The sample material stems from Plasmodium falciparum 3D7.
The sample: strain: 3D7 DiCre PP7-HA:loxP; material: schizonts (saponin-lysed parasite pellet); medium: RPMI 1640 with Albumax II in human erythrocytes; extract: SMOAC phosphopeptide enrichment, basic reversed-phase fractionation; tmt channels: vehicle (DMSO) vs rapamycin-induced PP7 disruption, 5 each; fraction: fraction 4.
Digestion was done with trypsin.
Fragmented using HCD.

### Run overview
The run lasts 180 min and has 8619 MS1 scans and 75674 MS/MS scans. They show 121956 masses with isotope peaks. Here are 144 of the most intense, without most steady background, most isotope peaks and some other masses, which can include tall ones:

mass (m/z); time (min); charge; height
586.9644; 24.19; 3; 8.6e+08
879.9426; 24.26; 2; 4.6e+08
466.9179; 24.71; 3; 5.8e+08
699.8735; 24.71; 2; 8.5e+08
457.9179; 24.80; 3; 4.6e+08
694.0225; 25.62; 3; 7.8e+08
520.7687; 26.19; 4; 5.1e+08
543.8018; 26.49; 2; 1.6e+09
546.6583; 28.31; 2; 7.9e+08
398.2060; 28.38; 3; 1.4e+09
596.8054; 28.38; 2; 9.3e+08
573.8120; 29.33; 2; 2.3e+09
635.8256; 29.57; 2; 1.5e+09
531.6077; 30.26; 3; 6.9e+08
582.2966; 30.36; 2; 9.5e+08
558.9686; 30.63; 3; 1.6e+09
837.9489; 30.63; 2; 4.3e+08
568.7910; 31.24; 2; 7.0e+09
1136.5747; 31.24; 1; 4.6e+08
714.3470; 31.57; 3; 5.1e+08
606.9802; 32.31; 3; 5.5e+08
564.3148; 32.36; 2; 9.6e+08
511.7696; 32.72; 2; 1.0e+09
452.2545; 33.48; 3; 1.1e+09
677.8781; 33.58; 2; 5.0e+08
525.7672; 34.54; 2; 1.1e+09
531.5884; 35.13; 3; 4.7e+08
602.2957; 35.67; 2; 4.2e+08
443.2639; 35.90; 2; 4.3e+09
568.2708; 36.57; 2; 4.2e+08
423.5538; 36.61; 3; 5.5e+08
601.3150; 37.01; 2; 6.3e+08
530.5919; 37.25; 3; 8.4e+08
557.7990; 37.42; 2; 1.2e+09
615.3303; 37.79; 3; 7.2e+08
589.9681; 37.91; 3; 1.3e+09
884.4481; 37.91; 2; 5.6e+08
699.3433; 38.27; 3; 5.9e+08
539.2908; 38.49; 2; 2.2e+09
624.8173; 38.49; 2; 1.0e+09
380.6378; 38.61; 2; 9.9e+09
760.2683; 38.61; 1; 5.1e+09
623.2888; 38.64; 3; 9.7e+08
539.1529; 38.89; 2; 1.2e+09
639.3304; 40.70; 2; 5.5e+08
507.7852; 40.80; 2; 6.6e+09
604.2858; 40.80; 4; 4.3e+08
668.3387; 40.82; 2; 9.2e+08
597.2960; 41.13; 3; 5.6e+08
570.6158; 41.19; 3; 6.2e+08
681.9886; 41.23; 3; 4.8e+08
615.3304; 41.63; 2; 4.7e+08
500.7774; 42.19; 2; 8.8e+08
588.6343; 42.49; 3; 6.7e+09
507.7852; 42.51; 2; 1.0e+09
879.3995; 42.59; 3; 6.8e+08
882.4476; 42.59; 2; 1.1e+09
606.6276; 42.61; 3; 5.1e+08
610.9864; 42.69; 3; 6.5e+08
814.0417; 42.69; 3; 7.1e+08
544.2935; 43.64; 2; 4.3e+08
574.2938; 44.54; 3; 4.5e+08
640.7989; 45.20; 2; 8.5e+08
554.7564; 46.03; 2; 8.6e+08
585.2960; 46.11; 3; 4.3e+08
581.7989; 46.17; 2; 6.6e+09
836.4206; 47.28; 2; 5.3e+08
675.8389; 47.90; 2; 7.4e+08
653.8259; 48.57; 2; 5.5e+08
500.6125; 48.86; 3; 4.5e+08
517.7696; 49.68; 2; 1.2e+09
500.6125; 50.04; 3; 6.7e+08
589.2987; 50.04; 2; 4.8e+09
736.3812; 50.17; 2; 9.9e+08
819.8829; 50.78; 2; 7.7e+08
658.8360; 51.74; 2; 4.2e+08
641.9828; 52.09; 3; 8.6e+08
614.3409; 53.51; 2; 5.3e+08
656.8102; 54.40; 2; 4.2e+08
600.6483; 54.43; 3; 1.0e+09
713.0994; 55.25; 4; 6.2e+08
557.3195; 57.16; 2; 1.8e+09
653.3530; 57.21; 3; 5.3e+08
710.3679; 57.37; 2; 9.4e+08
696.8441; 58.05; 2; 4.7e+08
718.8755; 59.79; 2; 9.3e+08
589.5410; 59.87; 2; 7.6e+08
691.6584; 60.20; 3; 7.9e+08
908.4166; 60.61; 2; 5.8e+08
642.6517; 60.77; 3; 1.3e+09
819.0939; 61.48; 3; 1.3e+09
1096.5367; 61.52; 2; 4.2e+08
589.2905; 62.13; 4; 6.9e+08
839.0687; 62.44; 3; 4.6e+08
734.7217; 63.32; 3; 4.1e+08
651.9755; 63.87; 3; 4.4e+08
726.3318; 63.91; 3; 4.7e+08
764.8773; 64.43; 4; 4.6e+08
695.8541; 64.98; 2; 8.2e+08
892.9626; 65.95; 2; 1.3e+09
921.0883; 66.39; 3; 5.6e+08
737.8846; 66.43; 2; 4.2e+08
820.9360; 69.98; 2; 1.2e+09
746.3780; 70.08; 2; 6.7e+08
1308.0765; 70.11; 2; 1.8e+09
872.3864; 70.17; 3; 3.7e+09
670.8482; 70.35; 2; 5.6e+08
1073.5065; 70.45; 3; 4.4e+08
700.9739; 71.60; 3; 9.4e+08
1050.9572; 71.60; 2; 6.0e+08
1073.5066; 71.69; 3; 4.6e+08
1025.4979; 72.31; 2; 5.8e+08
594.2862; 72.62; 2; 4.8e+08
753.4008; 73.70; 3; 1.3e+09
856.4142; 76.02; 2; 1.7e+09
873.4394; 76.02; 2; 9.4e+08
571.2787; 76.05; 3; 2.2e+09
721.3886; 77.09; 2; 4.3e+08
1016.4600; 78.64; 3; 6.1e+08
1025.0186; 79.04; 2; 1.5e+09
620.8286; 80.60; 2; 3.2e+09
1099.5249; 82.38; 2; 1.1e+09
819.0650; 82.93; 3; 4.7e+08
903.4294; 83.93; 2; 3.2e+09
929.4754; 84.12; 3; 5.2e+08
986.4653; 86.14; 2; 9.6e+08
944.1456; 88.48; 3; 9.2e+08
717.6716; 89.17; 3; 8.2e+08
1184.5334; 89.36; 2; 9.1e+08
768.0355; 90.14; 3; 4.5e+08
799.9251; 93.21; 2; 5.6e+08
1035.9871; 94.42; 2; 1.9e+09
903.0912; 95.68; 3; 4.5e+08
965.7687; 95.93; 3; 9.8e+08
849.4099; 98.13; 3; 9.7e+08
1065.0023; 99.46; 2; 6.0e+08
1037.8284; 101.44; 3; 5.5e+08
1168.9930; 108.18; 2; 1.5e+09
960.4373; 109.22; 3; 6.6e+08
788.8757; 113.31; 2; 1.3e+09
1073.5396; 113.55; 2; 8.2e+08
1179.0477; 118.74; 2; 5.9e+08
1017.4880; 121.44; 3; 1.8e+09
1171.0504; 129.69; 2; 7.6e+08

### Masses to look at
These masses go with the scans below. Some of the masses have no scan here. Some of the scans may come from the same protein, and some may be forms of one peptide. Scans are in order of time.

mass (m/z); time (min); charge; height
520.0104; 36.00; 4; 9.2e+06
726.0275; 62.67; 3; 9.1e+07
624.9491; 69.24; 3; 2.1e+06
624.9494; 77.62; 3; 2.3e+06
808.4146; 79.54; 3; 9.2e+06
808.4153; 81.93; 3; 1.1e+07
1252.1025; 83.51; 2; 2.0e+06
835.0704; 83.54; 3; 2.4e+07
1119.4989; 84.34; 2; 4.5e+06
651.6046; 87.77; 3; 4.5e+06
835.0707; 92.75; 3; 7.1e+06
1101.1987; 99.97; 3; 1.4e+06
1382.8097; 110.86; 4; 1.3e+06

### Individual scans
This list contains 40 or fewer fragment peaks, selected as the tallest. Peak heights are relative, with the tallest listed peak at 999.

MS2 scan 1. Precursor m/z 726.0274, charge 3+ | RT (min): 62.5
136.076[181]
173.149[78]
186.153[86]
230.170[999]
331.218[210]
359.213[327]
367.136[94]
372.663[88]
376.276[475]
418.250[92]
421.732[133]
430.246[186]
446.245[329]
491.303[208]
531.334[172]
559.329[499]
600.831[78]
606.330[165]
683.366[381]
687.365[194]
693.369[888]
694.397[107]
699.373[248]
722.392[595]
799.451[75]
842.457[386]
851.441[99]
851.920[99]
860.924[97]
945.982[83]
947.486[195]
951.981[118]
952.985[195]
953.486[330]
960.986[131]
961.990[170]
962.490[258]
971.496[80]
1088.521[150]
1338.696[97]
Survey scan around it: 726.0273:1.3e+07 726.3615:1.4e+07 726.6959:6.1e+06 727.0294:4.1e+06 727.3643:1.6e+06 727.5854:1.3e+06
Ion assignments:
ion	m/z
y1	376.276
y2	491.303
y3	606.330
y5²⁺	430.246
y8²⁺	600.831
b1	359.213
b2	446.245
b3	559.329
b4	722.392
y5-NH3	842.457
y5-NH3²⁺	421.732
b13-H3PO4²⁺	851.920
a1	331.218
a2	418.250
a3	531.334
a4	694.397
parent-H3PO4³⁺	693.369
imm Y	136.076
whole tag	230.170
Proposed sequence: (tmt)-ESLYSS(ph)NNLPRDDK(tmt)
Est. probability: 75%
Also possible: (tmt)-ESLYS(ph)SNNLPRDDK(tmt) (20%)
Protein: RAVE complex protein Rav1 C-terminal domain-containing protein (PF3D7_0804500, A0A143ZZV5)

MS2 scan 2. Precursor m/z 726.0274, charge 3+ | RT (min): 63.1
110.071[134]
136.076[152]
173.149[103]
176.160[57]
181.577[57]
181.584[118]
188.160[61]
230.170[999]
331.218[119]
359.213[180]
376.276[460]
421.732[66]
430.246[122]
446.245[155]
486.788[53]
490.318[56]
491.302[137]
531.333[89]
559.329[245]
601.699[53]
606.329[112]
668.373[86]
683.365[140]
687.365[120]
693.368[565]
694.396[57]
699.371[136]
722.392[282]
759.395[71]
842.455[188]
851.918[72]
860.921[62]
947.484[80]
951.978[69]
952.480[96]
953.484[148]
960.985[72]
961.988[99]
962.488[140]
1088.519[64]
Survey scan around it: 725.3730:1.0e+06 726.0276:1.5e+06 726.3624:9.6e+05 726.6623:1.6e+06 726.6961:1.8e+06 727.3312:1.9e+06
Ion assignments:
ion	m/z
y1	376.276
y2	491.302
y3	606.329
y5²⁺	430.246
y6²⁺	486.788
b1	359.213
b2	446.245
b3	559.329
b4	722.392
y5-NH3	842.455
y5-NH3²⁺	421.732
b13-H3PO4²⁺	851.918
a1	331.218
a3	531.333
a4	694.396
parent-H3PO4³⁺	693.368
imm Y	136.076
whole tag	230.170
Proposed sequence: (tmt)-ESLYSS(ph)NNLPRDDK(tmt)
Est. probability: 55%
Also possible: (tmt)-ESLYS(ph)SNNLPRDDK(tmt) (40%)
Protein: RAVE complex protein Rav1 C-terminal domain-containing protein (PF3D7_0804500, A0A143ZZV5)

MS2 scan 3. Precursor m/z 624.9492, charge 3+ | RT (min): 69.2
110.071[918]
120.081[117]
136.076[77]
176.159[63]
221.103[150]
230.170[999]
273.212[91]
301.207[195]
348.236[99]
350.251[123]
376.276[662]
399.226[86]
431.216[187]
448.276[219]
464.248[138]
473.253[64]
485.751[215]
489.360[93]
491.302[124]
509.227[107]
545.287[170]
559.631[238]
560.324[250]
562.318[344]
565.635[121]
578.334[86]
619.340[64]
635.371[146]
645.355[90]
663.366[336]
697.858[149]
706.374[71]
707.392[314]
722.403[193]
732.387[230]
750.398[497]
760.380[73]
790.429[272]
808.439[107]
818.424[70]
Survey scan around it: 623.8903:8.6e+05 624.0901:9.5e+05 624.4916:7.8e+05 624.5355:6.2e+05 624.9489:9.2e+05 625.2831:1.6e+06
Ion assignments:
ion	m/z
y1	376.276
y2	491.302
b1	301.207
b2	448.276
b3	562.318
b4	663.366
y3-H3PO4	560.324
y4-H3PO4	707.392
y5-H3PO4	808.439
y6-H3PO4²⁺	473.253
b3-NH3	545.287
b4-H2O	645.355
b5-H3PO4	732.387
b7-H3PO4²⁺	485.751
a1	273.212
a4	635.371
imm H	110.071
imm F	120.081
whole tag	230.170
Proposed sequence: (tmt)-AFNTS(ph)HTFS(ph)DK(tmt)
Est. probability: 85%
Also possible: (tmt)-AFNTSHT(ph)FS(ph)DK(tmt) (5%)
Protein: RAVE complex protein Rav1 C-terminal domain-containing protein (PF3D7_0804500, A0A143ZZV5)

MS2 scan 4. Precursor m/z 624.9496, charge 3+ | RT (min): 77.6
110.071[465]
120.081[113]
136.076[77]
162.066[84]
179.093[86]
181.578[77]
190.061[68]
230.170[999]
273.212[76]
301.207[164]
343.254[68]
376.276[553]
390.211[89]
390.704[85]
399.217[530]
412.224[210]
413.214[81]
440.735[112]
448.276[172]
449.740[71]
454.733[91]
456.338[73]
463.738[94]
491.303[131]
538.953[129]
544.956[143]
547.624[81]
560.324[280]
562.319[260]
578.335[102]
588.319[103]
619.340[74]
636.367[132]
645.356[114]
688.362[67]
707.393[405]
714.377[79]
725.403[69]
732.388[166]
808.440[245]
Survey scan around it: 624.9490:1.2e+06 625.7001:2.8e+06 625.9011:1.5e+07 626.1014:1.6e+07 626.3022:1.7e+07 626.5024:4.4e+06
Ion assignments:
ion	m/z
y1	376.276
y2	491.303
y3	578.335
y4	725.403
b1	301.207
b2	448.276
b3	562.319
y3-H2O	560.324
y4-H2O	707.393
y5-H3PO4	808.440
b4-H3PO4	645.356
b5-H3PO4	732.388
a1	273.212
imm H	110.071
imm F	120.081
whole tag	230.170
Proposed sequence: (tmt)-AFNT(ph)SHT(ph)FSDK(tmt)
Est. probability: 35%
Also possible: (tmt)-AFNTS(ph)HT(ph)FSDK(tmt) (25%); (tmt)-AFNT(ph)SHTFS(ph)DK(tmt) (20%); (tmt)-AFNTS(ph)HTFS(ph)DK(tmt) (15%)
Protein: RAVE complex protein Rav1 C-terminal domain-containing protein (PF3D7_0804500, A0A143ZZV5)

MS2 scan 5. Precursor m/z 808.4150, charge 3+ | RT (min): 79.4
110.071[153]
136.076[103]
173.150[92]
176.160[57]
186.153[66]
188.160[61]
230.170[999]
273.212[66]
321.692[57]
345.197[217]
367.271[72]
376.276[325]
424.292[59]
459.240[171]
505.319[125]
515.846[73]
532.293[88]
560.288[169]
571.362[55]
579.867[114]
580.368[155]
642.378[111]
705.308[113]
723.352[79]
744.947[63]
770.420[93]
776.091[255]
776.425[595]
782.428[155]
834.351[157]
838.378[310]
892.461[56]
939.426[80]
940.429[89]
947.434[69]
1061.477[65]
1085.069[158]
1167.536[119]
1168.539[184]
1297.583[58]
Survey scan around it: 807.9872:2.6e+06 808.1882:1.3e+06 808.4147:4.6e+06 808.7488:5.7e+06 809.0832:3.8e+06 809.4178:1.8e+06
Ion assignments:
ion	m/z
y1	376.276
y2²⁺	367.271
y3²⁺	424.292
b1	345.197
b2	459.240
b3	560.288
b4	723.352
b5	838.378
b6	939.426
b8	1167.536
y6-H3PO4²⁺	579.867
a3	532.293
imm Y	136.076
whole tag	230.170
y6-H3PO4²⁺+i	580.368
b6+i	940.429
Proposed sequence: (tmt)-DNTYDTLDELS(ph)NK(tmt)K(tmt)
Est. probability: 99%
Also possible: none in contention
Protein: RAVE complex protein Rav1 C-terminal domain-containing protein (PF3D7_0804500, A0A143ZZV5)

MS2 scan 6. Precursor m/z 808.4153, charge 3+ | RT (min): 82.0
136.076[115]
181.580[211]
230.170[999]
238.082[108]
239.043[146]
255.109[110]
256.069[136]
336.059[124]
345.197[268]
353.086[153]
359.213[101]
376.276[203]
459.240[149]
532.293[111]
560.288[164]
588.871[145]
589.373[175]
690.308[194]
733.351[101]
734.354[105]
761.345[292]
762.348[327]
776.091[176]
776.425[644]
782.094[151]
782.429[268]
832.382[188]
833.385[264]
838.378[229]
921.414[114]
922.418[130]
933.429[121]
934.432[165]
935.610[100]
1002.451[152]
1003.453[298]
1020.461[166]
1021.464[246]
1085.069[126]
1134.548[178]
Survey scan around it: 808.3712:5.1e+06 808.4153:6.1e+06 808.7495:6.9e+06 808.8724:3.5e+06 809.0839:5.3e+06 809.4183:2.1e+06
The same precursor as scan 5, but 3 min later. A modification may sit on another residue here, which would move the fragments between the two sites. Shared peaks include that scan's b1, b2, b3, b5 and y1.
Ion assignments:
ion	m/z
y1	376.276
y6²⁺	588.871
b1	345.197
b2	459.240
b3	560.288
b5	838.378
b6-H3PO4	921.414
a3	532.293
imm Y	136.076
whole tag	230.170
y6²⁺+i	589.373
b6-H3PO4+i	922.418
Proposed sequence: (tmt)-DNTYDT(ph)LDELSNK(tmt)K(tmt)
Est. probability: 70%
Also possible: (tmt)-DNTYDTLDELS(ph)NK(tmt)K(tmt) (25%)
Protein: RAVE complex protein Rav1 C-terminal domain-containing protein (PF3D7_0804500, A0A143ZZV5)

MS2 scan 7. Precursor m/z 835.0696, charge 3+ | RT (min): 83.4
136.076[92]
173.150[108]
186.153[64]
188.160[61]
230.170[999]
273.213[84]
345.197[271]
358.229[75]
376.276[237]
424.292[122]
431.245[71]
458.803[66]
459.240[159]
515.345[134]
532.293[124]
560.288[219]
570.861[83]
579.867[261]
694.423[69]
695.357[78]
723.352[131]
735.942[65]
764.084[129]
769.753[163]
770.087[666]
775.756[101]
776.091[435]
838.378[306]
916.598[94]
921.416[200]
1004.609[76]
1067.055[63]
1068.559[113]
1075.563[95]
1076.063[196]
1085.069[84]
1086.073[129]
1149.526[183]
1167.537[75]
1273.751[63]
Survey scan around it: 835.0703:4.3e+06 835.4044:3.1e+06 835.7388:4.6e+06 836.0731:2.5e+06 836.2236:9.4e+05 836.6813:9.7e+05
Against scan 5, the neutral mass is about 79.96 Da heavier. The peaks in common include that scan's b1, b2, b3, b4, b5, y1 and y3²⁺.
Ion assignments:
ion	m/z
y1	376.276
y3²⁺	424.292
b1	345.197
b2	459.240
b3	560.288
b4	723.352
b5	838.378
y4-H3PO4	916.598
y4-H3PO4²⁺	458.803
y5-H3PO4²⁺	515.345
y6-H3PO4²⁺	579.867
y7-H3PO4	1273.751
b6-H3PO4	921.416
b8-H3PO4	1149.526
a2	431.245
a3	532.293
a4	695.357
imm Y	136.076
whole tag	230.170
Proposed sequence: (tmt)-DNTYDT(ph)LDELS(ph)NK(tmt)K(tmt)
Est. probability: 99%
Also possible: none in contention
Protein: RAVE complex protein Rav1 C-terminal domain-containing protein (PF3D7_0804500, A0A143ZZV5)

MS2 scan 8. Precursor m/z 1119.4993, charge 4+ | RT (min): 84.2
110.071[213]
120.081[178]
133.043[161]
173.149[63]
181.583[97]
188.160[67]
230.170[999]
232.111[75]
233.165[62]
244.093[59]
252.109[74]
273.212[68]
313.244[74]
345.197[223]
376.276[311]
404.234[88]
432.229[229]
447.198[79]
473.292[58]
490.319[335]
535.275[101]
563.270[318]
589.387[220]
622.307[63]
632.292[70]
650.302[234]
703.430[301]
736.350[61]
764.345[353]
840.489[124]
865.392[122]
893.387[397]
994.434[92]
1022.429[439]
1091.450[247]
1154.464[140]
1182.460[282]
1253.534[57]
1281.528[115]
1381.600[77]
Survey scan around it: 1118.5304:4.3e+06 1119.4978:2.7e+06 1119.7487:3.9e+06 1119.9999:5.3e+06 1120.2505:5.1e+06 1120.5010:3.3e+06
Ion assignments:
ion	m/z
y1	376.276
y2	490.319
y3	589.387
y4	703.430
y5	840.489
b1	345.197
b2	432.229
b3	563.270
b4	650.302
b5	764.345
b6	893.387
b7	1022.429
b8	1182.460
b9	1281.528
y2-NH3	473.292
b4-H2O	632.292
a2	404.234
a3	535.275
a4	622.307
a5	736.350
a6	865.392
a7	994.434
a8	1154.464
a9	1253.534
internal NE	244.093
internal HN	252.109
imm H	110.071
imm F	120.081
imm C(cam)	133.043
whole tag	230.170
Proposed sequence: (tmt)-DSMSNEEC(cam)VVFINNS(ph)DDEK(tmt)YEDTNNM(ox)HNVNK(tmt)
Est. probability: 50%
Also possible: (tmt)-DSMSNEEC(cam)VVFINNSDDEK(tmt)YEDT(ph)NNM(ox)HNVNK(tmt) (30%); (tmt)-DSMSNEEC(cam)VVFINNSDDEK(tmt)Y(ph)EDTNNM(ox)HNVNK(tmt) (10%)
Protein: RAVE complex protein Rav1 C-terminal domain-containing protein (PF3D7_0804500, A0A143ZZV5)

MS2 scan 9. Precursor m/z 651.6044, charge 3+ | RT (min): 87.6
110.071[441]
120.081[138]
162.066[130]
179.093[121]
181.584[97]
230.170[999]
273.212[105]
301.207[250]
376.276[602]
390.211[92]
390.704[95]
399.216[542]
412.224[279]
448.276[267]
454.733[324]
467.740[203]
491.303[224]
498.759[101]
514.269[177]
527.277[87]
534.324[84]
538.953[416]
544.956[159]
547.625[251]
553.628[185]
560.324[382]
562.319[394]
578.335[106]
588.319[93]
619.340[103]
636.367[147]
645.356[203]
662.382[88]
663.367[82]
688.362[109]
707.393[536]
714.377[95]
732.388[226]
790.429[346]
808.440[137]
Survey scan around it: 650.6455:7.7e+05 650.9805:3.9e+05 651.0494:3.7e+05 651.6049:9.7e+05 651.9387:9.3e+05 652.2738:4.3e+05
Compared with scan 3, the neutral mass is about 79.97 Da heavier. The peaks in common include scan 3's b1, b2, b3, b4, y1 and y2.
Ion assignments:
ion	m/z
y1	376.276
y2	491.303
b1	301.207
b2	448.276
b3	562.319
b4	663.367
y3-H3PO4	560.324
y4-H3PO4	707.393
b4-H2O	645.356
b5-H3PO4	732.388
a1	273.212
a3	534.324
imm H	110.071
imm F	120.081
whole tag	230.170
Proposed sequence: (tmt)-AFNTS(ph)HT(ph)FS(ph)DK(tmt)
Est. probability: 80%
Also possible: (tmt)-AFNT(ph)S(ph)HTFS(ph)DK(tmt) (15%)
Protein: RAVE complex protein Rav1 C-terminal domain-containing protein (PF3D7_0804500, A0A143ZZV5)

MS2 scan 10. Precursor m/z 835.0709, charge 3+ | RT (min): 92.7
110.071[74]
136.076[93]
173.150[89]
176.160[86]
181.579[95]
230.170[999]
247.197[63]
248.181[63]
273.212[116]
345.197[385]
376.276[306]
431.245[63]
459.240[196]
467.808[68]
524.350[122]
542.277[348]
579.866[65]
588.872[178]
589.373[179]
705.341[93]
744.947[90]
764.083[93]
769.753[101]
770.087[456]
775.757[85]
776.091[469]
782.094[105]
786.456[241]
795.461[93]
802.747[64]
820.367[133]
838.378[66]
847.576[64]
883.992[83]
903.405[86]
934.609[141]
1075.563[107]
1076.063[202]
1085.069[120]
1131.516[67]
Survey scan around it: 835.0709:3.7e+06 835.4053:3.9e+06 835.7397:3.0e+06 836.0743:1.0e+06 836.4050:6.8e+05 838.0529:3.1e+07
The same precursor as scan 7, but 9 min later. A modification may sit on another residue here, which would move the fragments between the two sites. The peaks in common include scan 7's b1, b2 and y1.
Ion assignments:
ion	m/z
y1	376.276
y3	847.576
y4	934.609
y4²⁺	467.808
y5²⁺	524.350
y6²⁺	588.872
b1	345.197
b2	459.240
y6-H2O²⁺	579.866
b3-H3PO4	542.277
b4-H3PO4	705.341
b5-H3PO4	820.367
a2	431.245
imm Y	136.076
whole tag	230.170
y6²⁺+i	589.373
Proposed sequence: (tmt)-DNT(ph)YDT(ph)LDELSNK(tmt)K(tmt)
Est. probability: 99%
Also possible: none in contention
Protein: RAVE complex protein Rav1 C-terminal domain-containing protein (PF3D7_0804500, A0A143ZZV5)

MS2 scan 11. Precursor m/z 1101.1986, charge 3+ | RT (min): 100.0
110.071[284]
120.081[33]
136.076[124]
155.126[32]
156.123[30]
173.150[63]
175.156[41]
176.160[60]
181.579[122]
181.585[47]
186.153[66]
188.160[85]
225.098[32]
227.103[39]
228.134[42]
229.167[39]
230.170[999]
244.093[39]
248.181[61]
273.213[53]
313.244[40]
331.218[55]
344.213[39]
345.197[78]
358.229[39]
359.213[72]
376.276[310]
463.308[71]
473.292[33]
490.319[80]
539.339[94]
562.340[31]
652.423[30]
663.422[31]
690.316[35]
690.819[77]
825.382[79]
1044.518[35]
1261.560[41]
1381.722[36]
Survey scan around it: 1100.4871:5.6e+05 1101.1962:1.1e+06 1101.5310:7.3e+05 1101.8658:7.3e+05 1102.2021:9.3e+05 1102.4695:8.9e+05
Ion assignments:
ion	m/z
y1	376.276
y2	539.339
y3	652.423
b1	359.213
b5	825.382
b10-H3PO4²⁺	690.316
a1	331.218
imm F	120.081
imm Y	136.076
whole tag	230.170
b10-H3PO4²⁺+i	690.819
Proposed sequence: (tmt)-ESTYDERGET(ph)PELVQTNENFIYK(tmt) picked at isotope +1
Est. probability: 85%
Also possible: another sequence or form (15%)
Protein: RAVE complex protein Rav1 C-terminal domain-containing protein (PF3D7_0804500, A0A143ZZV5)

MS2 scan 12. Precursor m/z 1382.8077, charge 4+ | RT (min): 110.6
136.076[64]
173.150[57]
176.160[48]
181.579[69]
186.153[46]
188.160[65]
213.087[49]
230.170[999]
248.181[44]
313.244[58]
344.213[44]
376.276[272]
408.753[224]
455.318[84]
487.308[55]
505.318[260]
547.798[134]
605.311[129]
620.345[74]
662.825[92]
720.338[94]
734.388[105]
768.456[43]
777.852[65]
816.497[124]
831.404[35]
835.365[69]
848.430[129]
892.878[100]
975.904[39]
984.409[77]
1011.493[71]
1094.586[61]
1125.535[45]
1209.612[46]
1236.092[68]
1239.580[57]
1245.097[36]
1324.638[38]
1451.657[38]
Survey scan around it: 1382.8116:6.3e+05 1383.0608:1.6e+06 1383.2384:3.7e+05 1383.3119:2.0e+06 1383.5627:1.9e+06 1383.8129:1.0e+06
Ion assignments:
ion	m/z
y1	376.276
y2	505.318
y3	620.345
y4	734.388
y5	848.430
y6	1011.493
y7	1125.535
y8	1239.580
y10	1451.657
b1	344.213
b3	816.497
b3²⁺	408.753
b5	1094.586
b5²⁺	547.798
b6	1209.612
b6²⁺	605.311
b7	1324.638
b7²⁺	662.825
b8²⁺	720.338
b9²⁺	777.852
b10²⁺	835.365
b11²⁺	892.878
y2-H2O	487.308
y5-NH3	831.404
b13-H3PO4²⁺	984.409
internal PD	213.087
internal K(tmt)P	455.318
imm Y	136.076
whole tag	230.170
Proposed sequence: (tmt)-NK(tmt)DYDDDDDDDNS(ph)LLS(ph)DDEDK(tmt)PS(ph)ELS(ph)NPDNNYNNDEK(tmt)
Est. probability: 95%
Also possible: none in contention
Protein: RAVE complex protein Rav1 C-terminal domain-containing protein (PF3D7_0804500, A0A143ZZV5)

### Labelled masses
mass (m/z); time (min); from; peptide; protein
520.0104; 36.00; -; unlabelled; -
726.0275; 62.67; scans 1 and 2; (tmt)-ESLYSS(ph)NNLPRDDK(tmt) (site uncertain); RAVE complex protein Rav1 C-terminal domain-containing protein (A0A143ZZV5)
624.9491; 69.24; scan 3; (tmt)-AFNTS(ph)HTFS(ph)DK(tmt) (site uncertain); RAVE complex protein Rav1 C-terminal domain-containing protein (A0A143ZZV5)
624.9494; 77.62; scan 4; (tmt)-AFNT(ph)SHT(ph)FSDK(tmt) (site uncertain); RAVE complex protein Rav1 C-terminal domain-containing protein (A0A143ZZV5)
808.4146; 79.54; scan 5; (tmt)-DNTYDTLDELS(ph)NK(tmt)K(tmt); RAVE complex protein Rav1 C-terminal domain-containing protein (A0A143ZZV5)
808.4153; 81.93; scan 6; (tmt)-DNTYDT(ph)LDELSNK(tmt)K(tmt) (site uncertain); RAVE complex protein Rav1 C-terminal domain-containing protein (A0A143ZZV5)
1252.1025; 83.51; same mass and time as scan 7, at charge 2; (tmt)-DNTYDT(ph)LDELS(ph)NK(tmt)K(tmt); RAVE complex protein Rav1 C-terminal domain-containing protein (A0A143ZZV5)
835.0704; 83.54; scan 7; (tmt)-DNTYDT(ph)LDELS(ph)NK(tmt)K(tmt); RAVE complex protein Rav1 C-terminal domain-containing protein (A0A143ZZV5)
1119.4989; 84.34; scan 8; (tmt)-DSMSNEEC(cam)VVFINNS(ph)DDEK(tmt)YEDTNNM(ox)HNVNK(tmt) (site uncertain); RAVE complex protein Rav1 C-terminal domain-containing protein (A0A143ZZV5)
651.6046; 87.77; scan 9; (tmt)-AFNTS(ph)HT(ph)FS(ph)DK(tmt) (site uncertain); RAVE complex protein Rav1 C-terminal domain-containing protein (A0A143ZZV5)
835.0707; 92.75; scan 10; (tmt)-DNT(ph)YDT(ph)LDELSNK(tmt)K(tmt); RAVE complex protein Rav1 C-terminal domain-containing protein (A0A143ZZV5)
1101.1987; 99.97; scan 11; (tmt)-ESTYDERGET(ph)PELVQTNENFIYK(tmt) picked at isotope +1; RAVE complex protein Rav1 C-terminal domain-containing protein (A0A143ZZV5)
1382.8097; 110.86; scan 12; (tmt)-NK(tmt)DYDDDDDDDNS(ph)LLS(ph)DDEDK(tmt)PS(ph)ELS(ph)NPDNNYNNDEK(tmt); RAVE complex protein Rav1 C-terminal domain-containing protein (A0A143ZZV5)

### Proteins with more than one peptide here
- Scans 1, 2, 3, 4, 5, 6, 7, 8, 9, 10, 11 and 12: 6 peptides of RAVE complex protein Rav1 C-terminal domain-containing protein (PF3D7_0804500, A0A143ZZV5). These scans cover residues 1526-1556, 1586-1596, 2061-2074, 2147-2183, 2486-2499 and 2886-2908 of its 6034 residues.